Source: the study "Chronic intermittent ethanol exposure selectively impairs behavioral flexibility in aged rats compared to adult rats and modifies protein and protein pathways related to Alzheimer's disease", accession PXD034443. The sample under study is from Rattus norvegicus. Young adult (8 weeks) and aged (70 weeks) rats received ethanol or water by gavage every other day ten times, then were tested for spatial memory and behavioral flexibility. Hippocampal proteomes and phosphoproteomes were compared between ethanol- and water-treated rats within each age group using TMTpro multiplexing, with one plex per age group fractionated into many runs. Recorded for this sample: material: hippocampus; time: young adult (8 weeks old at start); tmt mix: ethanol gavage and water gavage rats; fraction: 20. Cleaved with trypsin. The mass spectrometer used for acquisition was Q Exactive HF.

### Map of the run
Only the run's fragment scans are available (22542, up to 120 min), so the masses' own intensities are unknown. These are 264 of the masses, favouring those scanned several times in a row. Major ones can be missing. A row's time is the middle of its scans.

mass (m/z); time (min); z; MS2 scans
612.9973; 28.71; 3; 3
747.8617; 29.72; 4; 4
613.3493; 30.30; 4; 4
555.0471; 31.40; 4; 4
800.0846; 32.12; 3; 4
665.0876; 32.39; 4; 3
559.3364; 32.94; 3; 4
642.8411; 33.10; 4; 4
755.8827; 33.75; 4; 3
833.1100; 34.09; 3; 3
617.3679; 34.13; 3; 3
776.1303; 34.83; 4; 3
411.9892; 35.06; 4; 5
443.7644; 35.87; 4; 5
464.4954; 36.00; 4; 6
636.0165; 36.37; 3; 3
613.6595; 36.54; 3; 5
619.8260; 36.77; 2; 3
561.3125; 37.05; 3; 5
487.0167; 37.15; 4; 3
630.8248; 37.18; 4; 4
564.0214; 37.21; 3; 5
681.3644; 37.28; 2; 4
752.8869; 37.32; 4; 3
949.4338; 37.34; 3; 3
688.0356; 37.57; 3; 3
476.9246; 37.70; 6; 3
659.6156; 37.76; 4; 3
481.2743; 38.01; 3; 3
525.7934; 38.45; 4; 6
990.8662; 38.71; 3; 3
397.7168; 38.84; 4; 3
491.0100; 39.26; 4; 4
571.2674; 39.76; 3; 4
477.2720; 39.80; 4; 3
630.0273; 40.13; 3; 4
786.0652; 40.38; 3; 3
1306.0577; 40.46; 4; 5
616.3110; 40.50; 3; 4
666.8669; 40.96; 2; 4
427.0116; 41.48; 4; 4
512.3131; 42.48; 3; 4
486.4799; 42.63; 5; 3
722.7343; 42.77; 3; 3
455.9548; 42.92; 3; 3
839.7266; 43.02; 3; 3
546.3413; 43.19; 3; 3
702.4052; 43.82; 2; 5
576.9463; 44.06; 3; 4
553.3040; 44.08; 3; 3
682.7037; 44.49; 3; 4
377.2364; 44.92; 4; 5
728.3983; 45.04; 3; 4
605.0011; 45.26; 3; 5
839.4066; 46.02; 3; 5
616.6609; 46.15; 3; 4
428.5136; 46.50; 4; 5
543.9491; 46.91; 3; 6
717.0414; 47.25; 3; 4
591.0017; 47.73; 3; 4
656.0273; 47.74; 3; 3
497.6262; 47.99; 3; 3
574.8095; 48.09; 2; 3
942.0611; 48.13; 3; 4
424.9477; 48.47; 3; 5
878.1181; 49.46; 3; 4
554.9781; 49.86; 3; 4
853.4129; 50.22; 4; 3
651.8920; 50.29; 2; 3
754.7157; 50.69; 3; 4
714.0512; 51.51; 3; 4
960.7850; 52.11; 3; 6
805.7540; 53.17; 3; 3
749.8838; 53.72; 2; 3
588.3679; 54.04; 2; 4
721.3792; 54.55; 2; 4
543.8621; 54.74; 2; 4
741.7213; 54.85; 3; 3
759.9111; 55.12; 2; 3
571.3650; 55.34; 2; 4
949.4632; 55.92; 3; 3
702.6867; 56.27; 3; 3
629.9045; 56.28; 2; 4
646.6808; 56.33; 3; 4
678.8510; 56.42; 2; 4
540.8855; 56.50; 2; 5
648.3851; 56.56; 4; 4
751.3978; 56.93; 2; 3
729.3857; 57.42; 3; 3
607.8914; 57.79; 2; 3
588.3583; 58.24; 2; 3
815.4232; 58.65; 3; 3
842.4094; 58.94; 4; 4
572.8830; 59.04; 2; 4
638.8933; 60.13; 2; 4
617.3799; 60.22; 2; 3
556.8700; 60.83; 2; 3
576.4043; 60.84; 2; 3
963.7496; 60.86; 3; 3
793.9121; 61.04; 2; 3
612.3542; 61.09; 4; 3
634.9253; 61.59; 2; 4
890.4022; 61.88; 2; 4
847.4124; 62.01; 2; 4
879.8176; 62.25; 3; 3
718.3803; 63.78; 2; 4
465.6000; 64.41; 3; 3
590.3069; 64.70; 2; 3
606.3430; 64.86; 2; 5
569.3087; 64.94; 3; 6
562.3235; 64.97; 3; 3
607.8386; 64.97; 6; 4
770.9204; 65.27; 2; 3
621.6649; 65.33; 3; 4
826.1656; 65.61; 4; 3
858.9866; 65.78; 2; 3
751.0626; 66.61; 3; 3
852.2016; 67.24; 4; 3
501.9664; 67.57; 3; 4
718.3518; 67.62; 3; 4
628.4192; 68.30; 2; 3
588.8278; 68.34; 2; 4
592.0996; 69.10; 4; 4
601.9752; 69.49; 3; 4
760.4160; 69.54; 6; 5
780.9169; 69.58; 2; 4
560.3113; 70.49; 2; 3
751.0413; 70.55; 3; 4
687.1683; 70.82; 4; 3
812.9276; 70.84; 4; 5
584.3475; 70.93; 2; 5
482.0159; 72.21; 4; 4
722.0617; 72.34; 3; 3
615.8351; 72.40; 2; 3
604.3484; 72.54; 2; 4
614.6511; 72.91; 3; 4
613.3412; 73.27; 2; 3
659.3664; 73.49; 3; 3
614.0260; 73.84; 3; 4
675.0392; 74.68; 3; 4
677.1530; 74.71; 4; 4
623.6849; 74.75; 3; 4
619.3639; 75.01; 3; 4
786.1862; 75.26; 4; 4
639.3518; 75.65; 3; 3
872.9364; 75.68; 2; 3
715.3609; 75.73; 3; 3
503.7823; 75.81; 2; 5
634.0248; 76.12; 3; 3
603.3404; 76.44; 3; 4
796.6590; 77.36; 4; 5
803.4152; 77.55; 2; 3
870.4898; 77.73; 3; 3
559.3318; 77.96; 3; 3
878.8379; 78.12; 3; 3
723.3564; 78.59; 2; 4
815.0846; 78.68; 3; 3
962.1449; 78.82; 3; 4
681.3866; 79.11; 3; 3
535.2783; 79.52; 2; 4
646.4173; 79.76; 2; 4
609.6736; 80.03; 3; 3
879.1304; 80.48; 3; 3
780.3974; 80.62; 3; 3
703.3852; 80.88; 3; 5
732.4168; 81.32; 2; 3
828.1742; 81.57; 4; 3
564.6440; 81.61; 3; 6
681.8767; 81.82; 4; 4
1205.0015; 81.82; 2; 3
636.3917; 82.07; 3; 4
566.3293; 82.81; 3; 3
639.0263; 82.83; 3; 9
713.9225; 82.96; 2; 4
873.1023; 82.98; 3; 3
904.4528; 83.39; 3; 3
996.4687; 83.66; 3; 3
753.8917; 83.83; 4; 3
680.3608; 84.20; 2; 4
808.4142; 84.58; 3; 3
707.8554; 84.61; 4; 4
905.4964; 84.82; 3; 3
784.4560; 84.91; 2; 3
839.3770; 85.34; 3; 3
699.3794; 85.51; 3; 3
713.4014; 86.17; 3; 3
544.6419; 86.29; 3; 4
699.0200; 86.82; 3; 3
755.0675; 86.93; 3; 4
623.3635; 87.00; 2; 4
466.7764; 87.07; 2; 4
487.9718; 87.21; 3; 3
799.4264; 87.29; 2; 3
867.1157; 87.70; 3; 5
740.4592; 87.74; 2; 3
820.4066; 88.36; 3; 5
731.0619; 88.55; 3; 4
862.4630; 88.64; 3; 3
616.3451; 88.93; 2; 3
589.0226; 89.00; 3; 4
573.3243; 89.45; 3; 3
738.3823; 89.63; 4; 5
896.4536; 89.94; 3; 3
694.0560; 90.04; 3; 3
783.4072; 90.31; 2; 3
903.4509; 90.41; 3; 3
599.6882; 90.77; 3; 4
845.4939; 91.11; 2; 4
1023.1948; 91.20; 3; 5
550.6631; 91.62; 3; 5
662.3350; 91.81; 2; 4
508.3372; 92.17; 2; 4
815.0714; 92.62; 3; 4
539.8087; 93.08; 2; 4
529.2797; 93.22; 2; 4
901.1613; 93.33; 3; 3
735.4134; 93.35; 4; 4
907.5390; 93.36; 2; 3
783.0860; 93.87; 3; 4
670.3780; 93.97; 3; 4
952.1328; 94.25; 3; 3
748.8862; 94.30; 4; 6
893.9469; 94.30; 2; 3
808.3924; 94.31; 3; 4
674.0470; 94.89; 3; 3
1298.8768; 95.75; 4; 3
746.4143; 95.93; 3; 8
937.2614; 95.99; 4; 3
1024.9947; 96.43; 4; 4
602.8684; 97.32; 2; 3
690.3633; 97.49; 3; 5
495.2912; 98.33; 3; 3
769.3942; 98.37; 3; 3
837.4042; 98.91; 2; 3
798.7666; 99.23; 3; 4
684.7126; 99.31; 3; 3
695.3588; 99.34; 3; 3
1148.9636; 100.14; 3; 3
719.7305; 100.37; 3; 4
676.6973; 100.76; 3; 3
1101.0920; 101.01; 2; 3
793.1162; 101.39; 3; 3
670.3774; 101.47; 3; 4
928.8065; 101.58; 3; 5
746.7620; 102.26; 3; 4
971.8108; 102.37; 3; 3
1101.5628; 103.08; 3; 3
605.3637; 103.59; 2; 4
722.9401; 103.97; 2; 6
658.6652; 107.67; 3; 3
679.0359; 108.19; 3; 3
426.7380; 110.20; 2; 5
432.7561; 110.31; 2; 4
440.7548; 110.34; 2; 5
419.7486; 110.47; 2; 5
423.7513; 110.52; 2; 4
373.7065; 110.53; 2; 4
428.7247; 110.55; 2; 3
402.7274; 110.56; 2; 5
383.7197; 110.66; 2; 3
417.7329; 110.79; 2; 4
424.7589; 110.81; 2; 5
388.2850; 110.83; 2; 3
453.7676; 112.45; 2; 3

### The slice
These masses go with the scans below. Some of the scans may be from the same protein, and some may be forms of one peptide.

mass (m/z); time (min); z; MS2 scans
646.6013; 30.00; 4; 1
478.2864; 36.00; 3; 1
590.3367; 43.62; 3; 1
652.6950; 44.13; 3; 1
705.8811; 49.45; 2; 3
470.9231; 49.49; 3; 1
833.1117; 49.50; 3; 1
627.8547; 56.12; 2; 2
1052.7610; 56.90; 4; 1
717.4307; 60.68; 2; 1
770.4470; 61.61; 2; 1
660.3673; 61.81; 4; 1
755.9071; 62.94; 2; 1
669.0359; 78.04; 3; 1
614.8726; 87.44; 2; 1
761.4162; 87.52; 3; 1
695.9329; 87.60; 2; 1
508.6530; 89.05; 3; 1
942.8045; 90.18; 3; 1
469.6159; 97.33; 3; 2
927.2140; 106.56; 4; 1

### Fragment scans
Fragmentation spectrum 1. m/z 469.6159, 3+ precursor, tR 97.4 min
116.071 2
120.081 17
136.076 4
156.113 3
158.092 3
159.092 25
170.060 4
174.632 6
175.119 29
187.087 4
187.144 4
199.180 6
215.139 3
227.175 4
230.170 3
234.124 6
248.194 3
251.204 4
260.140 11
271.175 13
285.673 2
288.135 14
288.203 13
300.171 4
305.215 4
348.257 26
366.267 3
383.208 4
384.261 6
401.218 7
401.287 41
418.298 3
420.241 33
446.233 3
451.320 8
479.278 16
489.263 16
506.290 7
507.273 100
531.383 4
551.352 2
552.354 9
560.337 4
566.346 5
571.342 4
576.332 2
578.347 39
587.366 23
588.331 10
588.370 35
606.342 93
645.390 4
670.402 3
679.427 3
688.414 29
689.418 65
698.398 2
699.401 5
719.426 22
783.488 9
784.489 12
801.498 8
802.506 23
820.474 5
Peaks accounted for: 175.119 y1 +R, 288.203 y2 +L, 401.287 y3 +L, 587.366 y4 +W, 688.414 y5 +T, 801.498 y6 +L, 420.241 b1 +[TMTpro]-D, 507.273 b2 +S, 606.342 b3 +V, 719.426 b4 +L, 820.474 b5 +T, 158.092 y1-NH3, 271.175 y2-NH3, 384.261 y3-NH3, 285.673 y4-NH3++, 670.402 y5-H2O, 783.488 y6-H2O, 489.263 b2-H2O, 588.331 b3-H2O, 479.278 a2, 578.347 a3, 187.144 int(LT-CO), 199.180 int(LL-CO), 215.139 int(LT), 227.175 int(LL), 260.140 int(TW-CO), 288.135 int(TW), 300.171 int(WL), 383.208 int(LTW-H2O), 401.218 int(LTW), 159.092 imm(W), 305.215 intact tag
Call: [TMTpro]-DSVLTWLLR (confidence 99%)

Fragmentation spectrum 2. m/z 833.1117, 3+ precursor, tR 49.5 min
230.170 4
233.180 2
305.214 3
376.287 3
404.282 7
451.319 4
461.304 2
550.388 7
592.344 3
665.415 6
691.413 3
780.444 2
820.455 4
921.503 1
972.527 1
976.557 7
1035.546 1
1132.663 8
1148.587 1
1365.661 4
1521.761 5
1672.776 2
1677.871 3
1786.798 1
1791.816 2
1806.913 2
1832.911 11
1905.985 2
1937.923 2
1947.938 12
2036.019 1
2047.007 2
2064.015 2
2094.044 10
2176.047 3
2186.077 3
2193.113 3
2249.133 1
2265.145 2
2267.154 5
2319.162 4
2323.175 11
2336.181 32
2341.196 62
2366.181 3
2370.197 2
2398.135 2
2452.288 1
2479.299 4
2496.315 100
Peaks accounted for: 451.319 y1 +K[TMTpro], 550.388 y2 +V, 665.415 y3 +D, 780.444 y4 +D, 976.557 y6 +PV, 1132.663 y7 +R, 1677.871 y12, 1806.913 y13 +E, 1905.985 y14 +V, 2094.044 y16 +GM, 404.282 b1 +[TMTpro]-V, 461.304 b2 +G, 592.344 b3 +M, 691.413 b4 +V, 820.455 b5 +E, 921.503 b6 +T, 1035.546 b7 +N, 1365.661 b10 +SQD, 1521.761 b11 +R, 1832.911 b14 +PVD, 1947.938 b15 +D, 2047.007 b16 +V, 376.287 a1, 305.214 intact tag
Call: [TMTpro]-VGMVETNSQDRPVDDVK[TMTpro] (confidence 99%)

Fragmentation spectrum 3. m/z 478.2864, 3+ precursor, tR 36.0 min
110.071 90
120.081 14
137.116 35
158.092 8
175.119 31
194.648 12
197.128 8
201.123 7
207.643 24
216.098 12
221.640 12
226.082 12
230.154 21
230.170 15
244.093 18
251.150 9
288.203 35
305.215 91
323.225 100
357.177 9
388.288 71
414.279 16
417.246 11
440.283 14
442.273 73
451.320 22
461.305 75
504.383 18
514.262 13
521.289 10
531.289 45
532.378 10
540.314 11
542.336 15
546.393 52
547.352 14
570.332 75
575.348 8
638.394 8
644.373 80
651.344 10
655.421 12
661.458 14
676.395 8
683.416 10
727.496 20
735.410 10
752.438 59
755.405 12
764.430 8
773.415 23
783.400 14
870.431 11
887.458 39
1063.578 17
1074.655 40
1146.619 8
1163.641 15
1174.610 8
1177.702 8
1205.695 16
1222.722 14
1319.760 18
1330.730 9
Peaks accounted for: 175.119 y1 +R, 288.203 y2 +L, 417.246 y3 +E, 531.289 y4 +N, 644.373 y5 +L, 773.415 y6 +E, 887.458 y7 +N, 1319.760 y8 +K[TMTpro], 546.393 b2 +LK[TMTpro], 158.092 y1-NH3, 514.262 y4-NH3, 755.405 y6-H2O, 870.431 y7-NH3, 357.177 int(NEL), 676.395 int(K[TMTpro]NE), 305.215 intact tag
Call: LK[TMTpro]NELNELR (confidence 99%)

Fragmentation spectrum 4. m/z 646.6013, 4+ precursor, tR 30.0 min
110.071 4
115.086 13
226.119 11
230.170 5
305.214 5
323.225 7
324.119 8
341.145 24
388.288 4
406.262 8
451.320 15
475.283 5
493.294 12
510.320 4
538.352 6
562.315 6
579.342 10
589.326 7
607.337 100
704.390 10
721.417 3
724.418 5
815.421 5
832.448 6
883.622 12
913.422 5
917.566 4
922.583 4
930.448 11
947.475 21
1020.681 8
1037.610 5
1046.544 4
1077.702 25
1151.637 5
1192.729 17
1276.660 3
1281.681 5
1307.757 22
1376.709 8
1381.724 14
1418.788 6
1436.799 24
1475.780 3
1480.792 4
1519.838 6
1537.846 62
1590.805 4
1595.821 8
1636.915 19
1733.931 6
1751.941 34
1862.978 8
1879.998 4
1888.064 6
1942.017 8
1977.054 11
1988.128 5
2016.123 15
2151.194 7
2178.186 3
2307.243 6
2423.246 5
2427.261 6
Peaks accounted for: 451.320 y1 +K[TMTpro], 883.622 y2 +K[TMTpro], 1020.681 y3 +H, 1077.702 y4 +G, 1192.729 y5 +D, 1307.757 y6 +D, 1436.799 y7 +E, 1537.846 y8 +T, 1636.915 y9 +V, 1751.941 y10 +D, 1879.998 y11 +Q, 1977.054 y12 +P, 406.262 b1 +[TMTpro]-T, 493.294 b2 +S, 607.337 b3 +N, 704.390 b4 +P, 832.448 b5 +Q, 947.475 b6 +D, 1046.544 b7 +V, 1418.788 y7-H2O, 1519.838 y8-H2O, 1733.931 y10-H2O, 1862.978 y11-NH3, 475.283 b2-H2O, 589.326 b3-H2O, 815.421 b5-NH3, 930.448 b6-NH3, 579.342 a3, 226.119 int(PQ), 341.145 int(PQD), 110.071 imm(H), 305.214 intact tag
Call: [TMTpro]-TSNPQDVTEDDGHK[TMTpro]K[TMTpro] (confidence 99%)

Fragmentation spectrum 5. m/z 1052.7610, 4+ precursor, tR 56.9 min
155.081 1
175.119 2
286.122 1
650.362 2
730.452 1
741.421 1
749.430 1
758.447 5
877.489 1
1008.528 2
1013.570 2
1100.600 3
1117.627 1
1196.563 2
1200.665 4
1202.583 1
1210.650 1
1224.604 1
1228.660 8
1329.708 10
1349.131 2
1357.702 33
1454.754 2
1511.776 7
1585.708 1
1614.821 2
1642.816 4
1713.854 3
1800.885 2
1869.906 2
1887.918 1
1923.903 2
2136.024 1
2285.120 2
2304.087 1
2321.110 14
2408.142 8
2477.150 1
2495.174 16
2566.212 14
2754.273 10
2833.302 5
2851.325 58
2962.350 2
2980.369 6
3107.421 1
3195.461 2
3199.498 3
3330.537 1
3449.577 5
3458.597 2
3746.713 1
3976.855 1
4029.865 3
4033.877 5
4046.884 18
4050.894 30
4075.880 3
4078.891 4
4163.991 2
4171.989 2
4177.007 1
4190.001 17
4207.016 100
Peaks accounted for: 175.119 y1 +R, 650.362 y5, 749.430 y6 +V, 877.489 y7 +Q, 1008.528 y8 +M, 1224.604 y10 +SE, 1585.708 y13 +SNC[Carbamidomethyl], 1923.903 y16 +PQL, 2321.110 y20, 2408.142 y21 +S, 2495.174 y22 +S, 2566.212 y23 +A, 1349.131 y24++ +M, 2754.273 y25 +G, 2851.325 y26 +P, 2980.369 y27 +E, 3195.461 y29 +SQ, 758.447 b4, 1013.570 b7 +PGT, 1100.600 b8 +S, 1228.660 b9 +Q, 1357.702 b10 +E, 1454.754 b11 +P, 1511.776 b12 +G, 1642.816 b13 +M, 1713.854 b14 +A, 1800.885 b15 +S, 1887.918 b16 +S, 2285.120 b20, 4033.877 b35, 2304.087 y20-NH3, 2477.150 y22-H2O, 2833.302 y26-H2O, 2962.350 y27-H2O, 741.421 b4-NH3, 1210.650 b9-H2O, 1869.906 b16-H2O, 730.452 a4, 1200.665 a9, 1329.708 a10, 1614.821 a13, 155.081 int(PG), 286.122 int(PGM)
Call: [TMTpro]-RPAEPGTSQEPGMASSPSGRPQLSNC[Carbamidomethyl]SEMQVSQFIR (confidence 99%)

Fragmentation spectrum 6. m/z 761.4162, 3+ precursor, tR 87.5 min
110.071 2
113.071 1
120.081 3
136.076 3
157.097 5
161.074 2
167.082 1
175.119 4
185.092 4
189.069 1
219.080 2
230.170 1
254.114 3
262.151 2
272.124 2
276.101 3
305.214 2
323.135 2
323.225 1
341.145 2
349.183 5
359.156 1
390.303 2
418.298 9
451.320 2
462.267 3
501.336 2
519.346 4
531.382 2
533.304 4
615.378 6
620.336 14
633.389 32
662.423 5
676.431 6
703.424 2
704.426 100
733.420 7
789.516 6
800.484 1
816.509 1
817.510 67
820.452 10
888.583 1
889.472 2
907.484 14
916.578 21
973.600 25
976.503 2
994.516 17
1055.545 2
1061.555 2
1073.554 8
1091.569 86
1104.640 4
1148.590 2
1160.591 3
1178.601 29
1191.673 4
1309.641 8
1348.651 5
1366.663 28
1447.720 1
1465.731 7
Peaks accounted for: 175.119 y1 +R, 262.151 y2 +S, 349.183 y3 +S, 462.267 y4 +L, 533.304 y5 +A, 620.336 y6 +S, 733.420 y7 +L, 820.452 y8 +S, 907.484 y9 +S, 994.516 y10 +S, 1091.569 y11 +P, 1178.601 y12 +S, 1309.641 y13 +M, 1366.663 y14 +G, 1465.731 y15 +V, 418.298 b1 +[TMTpro]-L, 519.346 b2 +T, 633.389 b3 +N, 704.426 b4 +A, 817.510 b5 +L, 916.578 b6 +V, 973.600 b7 +G, 1104.640 b8 +M, 1191.673 b9 +S, 889.472 y9-H2O, 976.503 y10-H2O, 1073.554 y11-H2O, 1160.591 y12-H2O, 1348.651 y14-H2O, 1447.720 y15-H2O, 501.336 b2-H2O, 615.378 b3-H2O, 800.484 b5-NH3, 390.303 a1, 676.431 a4, 789.516 a5, 888.583 a6, 157.097 int(VG), 161.074 int(GM-CO), 167.082 int(SP-H2O), 185.092 int(SP), 189.069 int(GM), 219.080 int(MS), 254.114 int(SPS-H2O), 272.124 int(SPS), 276.101 int(GMS), 359.156 int(SPSS), 305.214 intact tag
Call: [TMTpro]-LTNALVGMSPSSSLSALSSR (confidence 99%)

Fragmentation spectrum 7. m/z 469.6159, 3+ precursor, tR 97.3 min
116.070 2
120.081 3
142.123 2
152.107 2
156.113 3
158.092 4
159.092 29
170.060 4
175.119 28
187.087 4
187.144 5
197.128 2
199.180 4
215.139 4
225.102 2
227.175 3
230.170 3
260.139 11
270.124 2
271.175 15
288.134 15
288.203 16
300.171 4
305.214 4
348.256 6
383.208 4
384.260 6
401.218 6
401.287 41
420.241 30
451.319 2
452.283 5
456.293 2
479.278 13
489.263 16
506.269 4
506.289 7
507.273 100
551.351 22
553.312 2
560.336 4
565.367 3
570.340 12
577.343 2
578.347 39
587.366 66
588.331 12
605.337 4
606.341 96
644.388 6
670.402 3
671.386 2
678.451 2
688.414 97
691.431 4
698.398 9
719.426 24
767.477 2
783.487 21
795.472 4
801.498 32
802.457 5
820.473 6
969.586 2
The same precursor as scan 1 and at about the same time. Recurring here: scan 1's b4, b5, y1, y2, y3, y4, y5 and y6.
Peaks accounted for: 175.119 y1 +R, 288.203 y2 +L, 401.287 y3 +L, 587.366 y4 +W, 688.414 y5 +T, 801.498 y6 +L, 420.241 b1 +[TMTpro]-D, 507.273 b2 +S, 606.341 b3 +V, 719.426 b4 +L, 820.473 b5 +T, 158.092 y1-NH3, 271.175 y2-NH3, 384.260 y3-NH3, 570.340 y4-NH3, 670.402 y5-H2O, 671.386 y5-NH3, 783.487 y6-H2O, 969.586 y8-H2O, 489.263 b2-H2O, 588.331 b3-H2O, 802.457 b5-H2O, 479.278 a2, 578.347 a3, 691.431 a4, 187.144 int(LT-CO), 197.128 int(LT-H2O), 199.180 int(LL-CO), 215.139 int(LT), 227.175 int(LL), 260.139 int(TW-CO), 270.124 int(TW-H2O), 288.134 int(TW), 300.171 int(WL), 383.208 int(LTW-H2O), 401.218 int(LTW), 159.092 imm(W), 305.214 intact tag
Call: [TMTpro]-DSVLTWLLR (confidence 99%)

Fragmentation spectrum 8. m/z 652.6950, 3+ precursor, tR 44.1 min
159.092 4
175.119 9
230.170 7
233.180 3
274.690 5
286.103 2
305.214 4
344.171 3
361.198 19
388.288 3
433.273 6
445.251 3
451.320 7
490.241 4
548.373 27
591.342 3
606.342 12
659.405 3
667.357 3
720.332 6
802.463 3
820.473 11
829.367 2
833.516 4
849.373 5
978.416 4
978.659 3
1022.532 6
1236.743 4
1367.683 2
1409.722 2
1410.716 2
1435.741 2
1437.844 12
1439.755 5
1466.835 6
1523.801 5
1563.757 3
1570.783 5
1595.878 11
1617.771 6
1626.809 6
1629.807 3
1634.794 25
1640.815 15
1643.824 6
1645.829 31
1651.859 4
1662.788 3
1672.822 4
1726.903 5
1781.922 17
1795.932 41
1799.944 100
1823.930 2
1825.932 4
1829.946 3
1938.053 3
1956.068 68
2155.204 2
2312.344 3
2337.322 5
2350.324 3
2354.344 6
Peaks accounted for: 175.119 y1 +R, 361.198 y2 +W, 490.241 y3 +E, 720.332 y5 +TE, 849.373 y6 +E, 978.416 y7 +E, 1410.716 y8 +K[TMTpro], 1523.801 y9 +I, 433.273 b1 +[TMTpro]-Q, 978.659 b3 +IK[TMTpro], 1236.743 b5 +EE, 1466.835 b7 +TE, 1595.878 b8 +E, 344.171 y2-NH3, 1956.068 prec, 159.092 imm(W), 305.214 intact tag
Call: [TMTpro]-QIK[TMTpro]EETEEWR (confidence 99%)

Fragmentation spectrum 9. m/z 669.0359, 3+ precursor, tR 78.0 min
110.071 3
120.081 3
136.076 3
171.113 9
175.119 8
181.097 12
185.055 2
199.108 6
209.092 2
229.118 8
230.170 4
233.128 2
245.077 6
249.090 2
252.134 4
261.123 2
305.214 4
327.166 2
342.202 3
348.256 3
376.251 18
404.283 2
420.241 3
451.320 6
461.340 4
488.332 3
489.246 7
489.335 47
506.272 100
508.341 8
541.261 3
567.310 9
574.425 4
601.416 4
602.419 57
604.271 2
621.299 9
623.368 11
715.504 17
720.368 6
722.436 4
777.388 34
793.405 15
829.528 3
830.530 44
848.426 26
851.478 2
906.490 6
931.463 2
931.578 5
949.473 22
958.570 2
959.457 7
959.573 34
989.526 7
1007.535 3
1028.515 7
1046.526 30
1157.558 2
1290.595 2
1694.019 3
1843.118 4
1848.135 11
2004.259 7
Peaks accounted for: 175.119 y1 +R, 506.272 y4 +PYA, 621.299 y5 +D, 720.368 y6 +V, 777.388 y7 +G, 848.426 y8 +A, 949.473 y9 +T, 1046.526 y10 +P, 1290.595 y12 +DE, 376.251 b1 +[TMTpro]-A, 489.335 b2 +I, 602.419 b3 +I, 715.504 b4 +L, 830.530 b5 +D, 959.573 b6 +E, 489.246 y4-NH3, 604.271 y5-NH3, 931.463 y9-H2O, 1028.515 y10-H2O, 1157.558 y11-H2O, 348.256 a1, 461.340 a2, 574.425 a3, 931.578 a6, 171.113 int(PT-CO), 181.097 int(PT-H2O), 199.108 int(PT), 229.118 int(LD), 233.128 int(PY-CO), 245.077 int(DE), 261.123 int(PY), 327.166 int(PTAG), 342.202 int(ILD), 541.261 int(PTAGVD), 136.076 imm(Y), 305.214 intact tag
Call: [TMTpro]-AIILDEPTAGVDPYAR (confidence 99%)
Another precursor seems to contribute: [TMTpro]-DFPELTM[Oxidation]EVDGK[TMTpro], charge 3, m/z 669.02; its peaks: 451.320 y1, 508.341 y2, 567.310 b2, 623.368 y3, 722.436 y4, 793.405 b4, 851.478 y5, 906.490 b5, 1007.535 b6

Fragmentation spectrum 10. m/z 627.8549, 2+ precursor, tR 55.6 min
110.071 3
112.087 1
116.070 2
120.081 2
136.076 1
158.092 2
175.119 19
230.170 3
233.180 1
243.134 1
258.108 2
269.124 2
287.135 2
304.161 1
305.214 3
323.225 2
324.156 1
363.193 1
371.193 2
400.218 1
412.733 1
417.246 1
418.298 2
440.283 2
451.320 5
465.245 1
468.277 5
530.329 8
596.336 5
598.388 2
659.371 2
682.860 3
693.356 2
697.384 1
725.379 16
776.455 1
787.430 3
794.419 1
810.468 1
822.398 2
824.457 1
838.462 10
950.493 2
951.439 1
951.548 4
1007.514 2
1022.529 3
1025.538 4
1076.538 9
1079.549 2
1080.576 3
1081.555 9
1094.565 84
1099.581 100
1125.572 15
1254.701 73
Peaks accounted for: 175.119 y1 +R, 304.161 y2 +E, 417.246 y3 +L, 530.329 y4 +L, 659.371 y5 +E, 787.430 y6 +Q, 468.277 b1 +[TMTpro]-Y, 596.336 b2 +Q, 725.379 b3 +E, 838.462 b4 +L, 951.548 b5 +L, 158.092 y1-NH3, 287.135 y2-NH3, 400.218 y3-NH3, 440.283 a1, 697.384 a3, 810.468 a4, 1254.701 prec, 112.087 imm(R-NH3), 136.076 imm(Y), 305.214 intact tag
Call: [TMTpro]-YQELLER (confidence 99%)

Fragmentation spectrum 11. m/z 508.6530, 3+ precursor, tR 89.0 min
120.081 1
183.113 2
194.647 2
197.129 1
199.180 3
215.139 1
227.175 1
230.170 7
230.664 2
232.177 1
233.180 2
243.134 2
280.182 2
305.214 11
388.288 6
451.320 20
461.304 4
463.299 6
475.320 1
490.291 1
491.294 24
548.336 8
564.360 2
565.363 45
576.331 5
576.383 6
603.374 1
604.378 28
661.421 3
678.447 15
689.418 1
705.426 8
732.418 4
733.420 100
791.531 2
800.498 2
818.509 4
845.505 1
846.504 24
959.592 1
Peaks accounted for: 451.320 y1 +K[TMTpro], 565.363 y2 +N, 678.447 y3 +L, 791.531 y4 +I, 491.294 b1 +[TMTpro]-W, 604.378 b2 +L, 733.420 b3 +E, 846.504 b4 +I, 959.592 b5 +L, 548.336 y2-NH3, 661.421 y3-NH3, 463.299 a1, 576.383 a2, 705.426 a3, 818.509 a4, 199.180 int(IL-CO), 215.139 int(LE-CO), 227.175 int(IL), 243.134 int(LE), 305.214 intact tag
Call: [TMTpro]-WLEILNK[TMTpro] (confidence 99%)

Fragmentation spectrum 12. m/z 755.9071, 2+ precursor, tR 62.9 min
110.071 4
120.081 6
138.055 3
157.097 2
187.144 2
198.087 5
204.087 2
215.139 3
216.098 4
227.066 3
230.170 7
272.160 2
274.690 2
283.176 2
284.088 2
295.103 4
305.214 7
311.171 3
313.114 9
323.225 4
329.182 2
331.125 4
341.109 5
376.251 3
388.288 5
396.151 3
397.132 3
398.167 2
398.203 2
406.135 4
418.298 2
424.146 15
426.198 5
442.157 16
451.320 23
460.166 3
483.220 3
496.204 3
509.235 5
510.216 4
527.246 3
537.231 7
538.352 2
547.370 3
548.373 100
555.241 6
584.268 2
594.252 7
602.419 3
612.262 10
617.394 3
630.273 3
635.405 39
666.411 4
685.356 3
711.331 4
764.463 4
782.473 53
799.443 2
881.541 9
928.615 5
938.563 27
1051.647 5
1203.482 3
Peaks accounted for: 451.320 y1 +K[TMTpro], 548.373 y2 +P, 635.405 y3 +S, 782.473 y4 +F, 881.541 y5 +V, 938.563 y6 +G, 1051.647 y7 +L, 460.166 b5, 630.273 b7 +LG, 617.394 y3-H2O, 764.463 y4-H2O, 227.066 b2-H2O, 284.088 b3-H2O, 341.109 b4-H2O, 442.157 b5-H2O, 555.241 b6-H2O, 612.262 b7-H2O, 711.331 b8-H2O, 157.097 int(GV), 187.144 int(TL-CO), 198.087 int(GGT-H2O), 215.139 int(TL), 216.098 int(GGT), 272.160 int(GTL), 329.182 int(GGTL), 331.125 int(DGGT), 120.081 imm(F), 305.214 intact tag
Call: EDGGTLGVFSPK[TMTpro] (confidence 99%)

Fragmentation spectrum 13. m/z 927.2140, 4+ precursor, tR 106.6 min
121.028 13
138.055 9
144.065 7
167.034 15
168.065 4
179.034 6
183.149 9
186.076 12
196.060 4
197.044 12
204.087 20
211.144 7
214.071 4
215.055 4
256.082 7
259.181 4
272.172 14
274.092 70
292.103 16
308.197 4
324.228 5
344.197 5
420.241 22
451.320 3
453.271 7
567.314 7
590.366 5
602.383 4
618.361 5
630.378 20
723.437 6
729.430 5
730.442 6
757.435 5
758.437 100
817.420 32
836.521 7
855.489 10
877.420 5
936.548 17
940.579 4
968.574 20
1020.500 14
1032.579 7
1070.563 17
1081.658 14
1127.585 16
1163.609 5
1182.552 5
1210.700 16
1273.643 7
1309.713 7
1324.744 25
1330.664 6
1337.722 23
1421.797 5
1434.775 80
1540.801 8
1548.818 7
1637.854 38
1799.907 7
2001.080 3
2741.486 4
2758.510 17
Peaks accounted for: 272.172 y2 +PR, 817.420 y7, 1070.563 y10 +PGV, 1127.585 y11 +G, 1337.722 y13 +PL, 1434.775 y14 +P, 1548.818 y15 +N, 2001.080 y19, 420.241 b1 +[TMTpro]-D, 630.378 b3 +PL, 758.437 b4 +Q, 855.489 b5 +P, 968.574 b6 +L, 1081.658 b7 +L, 1210.700 b8 +E, 1324.744 b9 +N, 1421.797 b10 +P, 602.383 a3, 730.442 a4, 940.579 a6, 138.055 HexNAc fragment, 144.065 HexNAc fragment, 168.065 HexNAc-2H2O, 186.076 HexNAc-H2O, 204.087 HexNAc, 274.092 NeuAc-H2O, 292.103 NeuAc, 2758.510 Y0, 183.149 int(PL-CO), 211.144 int(PL), 308.197 int(PPL), 324.228 int(PLL), 453.271 int(PLLE), 567.314 int(PLLEN)
Call: [TMTpro]-DPLQPLLENPPLGPGVPT[Glycan:O-HexNAc1Hex1NeuAc2]AFEPR (confidence 90%)

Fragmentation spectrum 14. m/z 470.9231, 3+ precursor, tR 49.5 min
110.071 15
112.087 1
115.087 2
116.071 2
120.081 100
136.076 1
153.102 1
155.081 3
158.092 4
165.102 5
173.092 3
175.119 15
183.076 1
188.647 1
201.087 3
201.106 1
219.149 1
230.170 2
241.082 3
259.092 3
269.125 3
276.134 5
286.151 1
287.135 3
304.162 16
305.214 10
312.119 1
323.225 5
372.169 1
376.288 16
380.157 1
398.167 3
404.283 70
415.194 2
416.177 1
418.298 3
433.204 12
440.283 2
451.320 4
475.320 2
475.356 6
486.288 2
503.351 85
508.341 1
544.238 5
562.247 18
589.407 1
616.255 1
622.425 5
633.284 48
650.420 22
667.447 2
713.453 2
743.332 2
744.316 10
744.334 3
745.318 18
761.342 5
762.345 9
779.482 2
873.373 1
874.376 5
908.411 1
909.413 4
Peaks accounted for: 175.119 y1 +R, 304.162 y2 +E, 433.204 y3 +E, 562.247 y4 +E, 633.284 y5 +A, 761.342 y6 +Q, 908.411 y7 +F, 404.283 b1 +[TMTpro]-V, 503.351 b2 +V, 650.420 b3 +F, 158.092 y1-NH3, 286.151 y2-H2O, 287.135 y2-NH3, 415.194 y3-H2O, 416.177 y3-NH3, 544.238 y4-H2O, 616.255 y5-NH3, 743.332 y6-H2O, 744.316 y6-NH3, 372.169 y6-H2O++, 376.288 a1, 475.356 a2, 622.425 a3, 173.092 int(AE-CO), 183.076 int(AE-H2O), 201.087 int(AE), 241.082 int(EE-H2O), 259.092 int(EE), 276.134 int(FQ), 112.087 imm(R-NH3), 120.081 imm(F), 305.214 intact tag
Call: [TMTpro]-VVFQAEEER (confidence 99%)

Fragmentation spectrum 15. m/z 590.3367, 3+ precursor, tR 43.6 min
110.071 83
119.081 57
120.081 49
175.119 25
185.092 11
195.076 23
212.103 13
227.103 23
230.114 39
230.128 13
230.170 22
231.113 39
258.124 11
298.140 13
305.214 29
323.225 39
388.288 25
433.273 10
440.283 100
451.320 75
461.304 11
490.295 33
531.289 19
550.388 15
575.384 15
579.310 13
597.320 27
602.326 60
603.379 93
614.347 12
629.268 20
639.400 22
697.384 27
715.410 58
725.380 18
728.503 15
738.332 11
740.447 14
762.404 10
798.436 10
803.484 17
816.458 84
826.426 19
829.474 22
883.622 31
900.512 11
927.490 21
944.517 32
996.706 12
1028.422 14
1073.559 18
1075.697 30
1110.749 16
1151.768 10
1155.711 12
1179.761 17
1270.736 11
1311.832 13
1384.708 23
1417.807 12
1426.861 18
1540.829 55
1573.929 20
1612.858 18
Peaks accounted for: 451.320 y1 +K[TMTpro], 639.400 y3 +TS, 740.447 y4 +T, 433.273 b1 +[TMTpro]-Q, 490.295 b2 +G, 603.379 b3 +L, 829.474 b5 +PE, 900.512 b6 +A, 575.384 a3, 305.214 intact tag
Call: [TMTpro]-QGLPEAETTSK[TMTpro] (confidence 99%)

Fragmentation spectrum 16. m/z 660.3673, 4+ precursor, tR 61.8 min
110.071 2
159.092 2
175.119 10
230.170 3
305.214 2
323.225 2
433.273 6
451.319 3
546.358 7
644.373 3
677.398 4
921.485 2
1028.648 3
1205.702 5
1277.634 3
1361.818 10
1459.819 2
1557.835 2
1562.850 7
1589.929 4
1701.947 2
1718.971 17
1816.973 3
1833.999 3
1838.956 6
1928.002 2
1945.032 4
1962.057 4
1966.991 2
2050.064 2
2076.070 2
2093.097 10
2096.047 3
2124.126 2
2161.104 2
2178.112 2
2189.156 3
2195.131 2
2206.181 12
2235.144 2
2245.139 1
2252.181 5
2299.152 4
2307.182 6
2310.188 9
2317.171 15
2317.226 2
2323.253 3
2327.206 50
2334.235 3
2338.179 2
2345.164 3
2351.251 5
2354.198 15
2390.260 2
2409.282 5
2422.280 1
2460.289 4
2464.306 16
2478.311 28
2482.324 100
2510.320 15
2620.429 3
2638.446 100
Peaks accounted for: 175.119 y1 +R, 644.373 y5, 1361.818 y8 +RK[TMTpro]E, 1589.929 y10 +LD, 1718.971 y11 +E, 1833.999 y12 +D, 1962.057 y13 +Q, 2093.097 y14 +M, 2206.181 y15 +L, 433.273 b1 +[TMTpro]-Q, 546.358 b2 +L, 677.398 b3 +M, 1277.634 b8, 2124.126 b12, 2252.181 b13 +Q, 2351.251 b14 +V, 1459.819 y9-NH3, 1701.947 y11-NH3, 1816.973 y12-NH3, 1945.032 y13-NH3, 2076.070 y14-NH3, 2189.156 y15-NH3, 2235.144 b13-NH3, 2334.235 b14-NH3, 2323.253 a14, 2638.446 prec, 305.214 intact tag
Call: [TMTpro]-QLMQDELDRK[TMTpro]EEQVLR (confidence 99%)

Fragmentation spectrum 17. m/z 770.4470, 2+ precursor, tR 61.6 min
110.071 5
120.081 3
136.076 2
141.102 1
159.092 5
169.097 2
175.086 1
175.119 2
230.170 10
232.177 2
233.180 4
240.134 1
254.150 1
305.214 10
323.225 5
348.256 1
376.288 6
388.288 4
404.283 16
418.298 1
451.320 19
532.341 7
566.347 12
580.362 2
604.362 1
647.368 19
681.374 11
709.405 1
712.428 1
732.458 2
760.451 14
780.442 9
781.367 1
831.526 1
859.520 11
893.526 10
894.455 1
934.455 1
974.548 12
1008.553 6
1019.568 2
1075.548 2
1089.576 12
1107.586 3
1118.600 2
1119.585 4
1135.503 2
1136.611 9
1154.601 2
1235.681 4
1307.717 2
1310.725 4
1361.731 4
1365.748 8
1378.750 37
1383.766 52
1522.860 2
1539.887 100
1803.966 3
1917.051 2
Peaks accounted for: 451.320 y1 +K[TMTpro], 566.347 y2 +D, 681.374 y3 +D, 780.442 y4 +V, 893.526 y5 +L, 1008.553 y6 +D, 1136.611 y7 +Q, 404.283 b1 +[TMTpro]-V, 532.341 b2 +Q, 647.368 b3 +D, 760.451 b4 +L, 859.520 b5 +V, 974.548 b6 +D, 1089.576 b7 +D, 1118.600 y7-H2O, 1119.585 y7-NH3, 376.288 a1, 732.458 a4, 831.526 a5, 1539.887 prec, 305.214 intact tag
Call: [TMTpro]-VQDLVDDK[TMTpro] (confidence 99%)

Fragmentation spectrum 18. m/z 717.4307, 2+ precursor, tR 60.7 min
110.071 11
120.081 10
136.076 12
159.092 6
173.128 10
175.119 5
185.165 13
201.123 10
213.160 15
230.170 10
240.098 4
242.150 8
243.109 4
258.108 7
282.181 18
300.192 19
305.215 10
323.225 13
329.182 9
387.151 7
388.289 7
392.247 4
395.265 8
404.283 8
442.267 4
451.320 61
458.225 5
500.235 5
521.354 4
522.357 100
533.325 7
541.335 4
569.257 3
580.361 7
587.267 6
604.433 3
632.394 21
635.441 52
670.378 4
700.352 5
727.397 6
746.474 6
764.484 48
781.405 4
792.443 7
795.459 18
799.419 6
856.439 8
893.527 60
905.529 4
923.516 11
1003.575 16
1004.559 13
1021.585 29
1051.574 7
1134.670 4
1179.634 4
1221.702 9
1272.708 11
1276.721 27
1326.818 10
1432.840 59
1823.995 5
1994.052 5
Peaks accounted for: 451.320 y1 +K[TMTpro], 522.357 y2 +A, 635.441 y3 +I, 764.484 y4 +E, 893.527 y5 +E, 1021.585 y6 +Q, 1134.670 y7 +L, 1221.702 y8 +S, 213.160 b2 +VL, 300.192 b3 +S, 541.335 b5 +LQ, 670.378 b6 +E, 799.419 b7 +E, 746.474 y4-H2O, 1003.575 y6-H2O, 1004.559 y6-NH3, 282.181 b3-H2O, 395.265 b4-H2O, 781.405 b7-H2O, 185.165 a2, 173.128 int(LS-CO), 201.123 int(LS), 240.098 int(QE-H2O), 242.150 int(LQ), 258.108 int(QE), 329.182 int(SLQ), 387.151 int(QEE), 442.267 int(LSLQ), 458.225 int(SLQE), 500.235 int(LQEE), 305.215 intact tag
Call: VLSLQEEIAK[TMTpro] (confidence 99%)

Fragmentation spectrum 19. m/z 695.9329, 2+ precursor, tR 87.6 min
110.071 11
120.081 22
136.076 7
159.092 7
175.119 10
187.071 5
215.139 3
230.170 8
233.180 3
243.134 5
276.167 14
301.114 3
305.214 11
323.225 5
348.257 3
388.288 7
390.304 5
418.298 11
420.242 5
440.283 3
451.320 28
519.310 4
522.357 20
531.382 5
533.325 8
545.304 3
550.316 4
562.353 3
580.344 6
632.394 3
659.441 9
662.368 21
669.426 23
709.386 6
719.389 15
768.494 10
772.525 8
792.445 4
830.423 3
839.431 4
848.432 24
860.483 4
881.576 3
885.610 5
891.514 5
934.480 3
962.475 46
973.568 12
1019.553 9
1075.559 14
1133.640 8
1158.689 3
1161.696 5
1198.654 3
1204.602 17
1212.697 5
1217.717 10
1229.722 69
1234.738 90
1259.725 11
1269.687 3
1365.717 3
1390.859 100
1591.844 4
Peaks accounted for: 175.119 y1 +R, 276.167 y2 +T, 860.483 y7, 973.568 y8 +I, 418.298 b1 +[TMTpro]-I, 531.382 b2 +I, 659.441 b3 +Q, 772.525 b4 +L, 885.610 b5 +L, 390.304 a1, 1390.859 prec, 305.214 intact tag
Call: [TMTpro]-IIQLLTETR (confidence 90%)

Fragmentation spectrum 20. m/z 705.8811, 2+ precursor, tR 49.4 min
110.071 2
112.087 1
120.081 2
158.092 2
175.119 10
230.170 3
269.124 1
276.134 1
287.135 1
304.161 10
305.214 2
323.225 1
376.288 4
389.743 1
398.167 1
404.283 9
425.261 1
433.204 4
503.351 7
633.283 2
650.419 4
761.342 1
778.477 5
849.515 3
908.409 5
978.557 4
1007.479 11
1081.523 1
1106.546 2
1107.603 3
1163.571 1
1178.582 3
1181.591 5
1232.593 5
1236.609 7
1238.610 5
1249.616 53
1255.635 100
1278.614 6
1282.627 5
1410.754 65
The same neutral mass as scan 14, at another charge and at about the same time. The peaks in common include scan 14's b2, b3, y1, y2, y3, y5, y6 and y7.
Peaks accounted for: 175.119 y1 +R, 304.161 y2 +E, 433.204 y3 +E, 633.283 y5 +AE, 761.342 y6 +Q, 908.409 y7 +F, 1007.479 y8 +V, 404.283 b1 +[TMTpro]-V, 503.351 b2 +V, 650.419 b3 +F, 778.477 b4 +Q, 849.515 b5 +A, 978.557 b6 +E, 1107.603 b7 +E, 158.092 y1-NH3, 287.135 y2-NH3, 376.288 a1, 1410.754 prec, 112.087 imm(R-NH3), 120.081 imm(F), 305.214 intact tag
Call: [TMTpro]-VVFQAEEER (confidence 99%)

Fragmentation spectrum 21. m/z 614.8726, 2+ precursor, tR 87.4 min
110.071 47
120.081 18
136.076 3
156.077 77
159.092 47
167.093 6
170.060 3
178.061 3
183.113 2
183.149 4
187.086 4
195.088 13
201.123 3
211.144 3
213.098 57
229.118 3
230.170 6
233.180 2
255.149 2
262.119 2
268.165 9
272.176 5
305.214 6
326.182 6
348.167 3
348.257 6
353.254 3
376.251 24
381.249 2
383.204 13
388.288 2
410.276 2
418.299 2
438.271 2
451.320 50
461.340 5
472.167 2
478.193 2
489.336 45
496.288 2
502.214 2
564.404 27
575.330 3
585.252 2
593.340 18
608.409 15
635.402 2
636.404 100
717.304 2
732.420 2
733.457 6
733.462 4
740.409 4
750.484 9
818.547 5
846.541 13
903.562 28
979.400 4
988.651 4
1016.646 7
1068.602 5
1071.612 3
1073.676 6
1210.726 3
Peaks accounted for: 156.077 y1 +H, 213.098 y2 +G, 326.182 y3 +L, 383.204 y4 +G, 496.288 y5 +L, 593.340 y6 +P, 740.409 y7 +F, 376.251 b1 +[TMTpro]-A, 489.336 b2 +L, 636.404 b3 +F, 733.457 b4 +P, 846.541 b5 +L, 903.562 b6 +G, 1016.646 b7 +L, 1073.676 b8 +G, 195.088 y2-H2O, 348.257 a1, 461.340 a2, 608.409 a3, 818.547 a5, 988.651 a7, 183.149 int(PL-CO), 211.144 int(PL), 268.165 int(PLG), 381.249 int(PLGL), 438.271 int(PLGLG), 110.071 imm(H), 120.081 imm(F), 305.214 intact tag
Call: [TMTpro]-ALFPLGLGH (confidence 99%)

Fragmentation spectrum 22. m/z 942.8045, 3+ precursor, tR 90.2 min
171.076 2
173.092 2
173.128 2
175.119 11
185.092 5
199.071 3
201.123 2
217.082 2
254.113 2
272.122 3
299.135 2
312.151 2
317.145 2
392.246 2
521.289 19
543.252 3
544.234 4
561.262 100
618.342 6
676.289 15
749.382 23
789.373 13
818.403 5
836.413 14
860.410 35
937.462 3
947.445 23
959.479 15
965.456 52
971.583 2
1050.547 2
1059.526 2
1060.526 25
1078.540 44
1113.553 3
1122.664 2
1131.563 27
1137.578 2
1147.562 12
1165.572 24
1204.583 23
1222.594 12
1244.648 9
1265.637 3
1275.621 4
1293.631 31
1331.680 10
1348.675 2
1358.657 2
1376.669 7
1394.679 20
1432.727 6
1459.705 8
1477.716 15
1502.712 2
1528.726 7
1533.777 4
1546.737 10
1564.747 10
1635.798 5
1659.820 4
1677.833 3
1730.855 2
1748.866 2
Peaks accounted for: 175.119 y1 +R, 561.262 y5, 676.289 y6 +D, 789.373 y7 +L, 860.410 y8 +A, 959.479 y9 +V, 1060.526 y10 +T, 1131.563 y11 +A, 1244.648 y12 +L, 1331.680 y13 +S, 1432.727 y14 +T, 1533.777 y15 +T, 1748.866 y18 +SGA, 392.246 b1 +[TMTpro]-S, 521.289 b2 +E, 618.342 b3 +P, 749.382 b4 +M, 836.413 b5 +S, 965.456 b6 +E, 1078.540 b7 +L, 1165.572 b8 +S, 1222.594 b9 +G, 1293.631 b10 +A, 1394.679 b11 +T, 543.252 y5-H2O, 544.234 y5-NH3, 1113.553 y11-H2O, 1730.855 y18-H2O, 818.403 b5-H2O, 947.445 b6-H2O, 1147.562 b8-H2O, 1204.583 b9-H2O, 1275.621 b10-H2O, 1376.669 b11-H2O, 1477.716 b12-H2O, 1564.747 b13-H2O, 1677.833 b14-H2O, 937.462 a6, 1050.547 a7, 1137.578 a8, 1265.637 a10, 173.092 int(AT), 173.128 int(LS-CO), 185.092 int(PS), 199.071 int(SE-H2O), 201.123 int(LS), 217.082 int(SE), 254.113 int(PSS-H2O), 272.122 int(PSS), 317.145 int(SGAT)
Call: [TMTpro]-SEPMSELSGATTSLATVALDPSSDR (confidence 99%)

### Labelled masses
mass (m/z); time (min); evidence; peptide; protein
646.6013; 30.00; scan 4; [TMTpro]-TSNPQDVTEDDGHK[TMTpro]K[TMTpro]; a variant or close relative of Slc12a6
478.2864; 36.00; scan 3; LK[TMTpro]NELNELR; Myo5a
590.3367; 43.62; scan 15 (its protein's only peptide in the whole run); [TMTpro]-QGLPEAETTSK[TMTpro]; Apc2 (rests on one peptide)
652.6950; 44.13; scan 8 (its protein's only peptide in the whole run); [TMTpro]-QIK[TMTpro]EETEEWR; Specc1 (rests on one peptide)
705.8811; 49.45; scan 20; [TMTpro]-VVFQAEEER; Myo5a
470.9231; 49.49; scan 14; [TMTpro]-VVFQAEEER; Myo5a
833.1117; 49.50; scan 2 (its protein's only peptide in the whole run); [TMTpro]-VGMVETNSQDRPVDDVK[TMTpro]; Ppil1 (rests on one peptide)
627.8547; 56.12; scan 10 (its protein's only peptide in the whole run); [TMTpro]-YQELLER; Paip1 (rests on one peptide)
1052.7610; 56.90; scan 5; [TMTpro]-RPAEPGTSQEPGMASSPSGRPQLSNC[Carbamidomethyl]SEMQVSQFIR; Abca2
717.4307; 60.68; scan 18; VLSLQEEIAK[TMTpro]; Myo5a
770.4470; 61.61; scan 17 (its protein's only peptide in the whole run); [TMTpro]-VQDLVDDK[TMTpro]; Nprl2 (rests on one peptide)
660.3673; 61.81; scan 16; [TMTpro]-QLMQDELDRK[TMTpro]EEQVLR; Myo5a
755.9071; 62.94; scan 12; EDGGTLGVFSPK[TMTpro]; Kif1a (or a close relative)
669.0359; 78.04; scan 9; [TMTpro]-AIILDEPTAGVDPYAR; Abca2
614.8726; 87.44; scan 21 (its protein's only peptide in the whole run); [TMTpro]-ALFPLGLGH; Coq6 (rests on one peptide)
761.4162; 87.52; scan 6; [TMTpro]-LTNALVGMSPSSSLSALSSR; Kif1a
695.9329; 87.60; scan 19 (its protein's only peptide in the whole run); [TMTpro]-IIQLLTETR; Apba3 (rests on one peptide)
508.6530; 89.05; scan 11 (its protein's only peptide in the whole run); [TMTpro]-WLEILNK[TMTpro]; Arhgef28 (rests on one peptide)
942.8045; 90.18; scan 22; [TMTpro]-SEPMSELSGATTSLATVALDPSSDR; Slc12a6
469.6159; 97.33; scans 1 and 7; [TMTpro]-DSVLTWLLR; Kif1a (or a close relative)
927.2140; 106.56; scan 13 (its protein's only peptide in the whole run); [TMTpro]-DPLQPLLENPPLGPGVPT[Glycan:O-HexNAc1Hex1NeuAc2]AFEPR; Nrxn2 (rests on one peptide)

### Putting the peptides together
- Scans 1, 6, 7 and 12: 3 peptides of Kinesin-like protein KIF1A (Kif1a, F1M4A4). These scans cover residues 308-316, 403-422 and 487-498 of its 1707 residues. 2 of the peptides could also come from a close relative.
- Scans 3, 14, 16, 18 and 20: 4 peptides of Unconventional myosin-Va (Myo5a, Q9QYF3). These scans cover residues 249-257, 985-994, 1170-1185 and 1218-1226 of its 1828 residues.
- Scans 4 and 22: 2 peptides of RCG27287, isoform CRA_a (Slc12a6, A6HP46) or of its close relatives.
- Scans 5 and 9: 2 peptides of ATP-binding cassette sub-family A member 2 (Abca2, Q9ESR9). These scans cover residues 1143-1158 and 1223-1258 of its 2434 residues.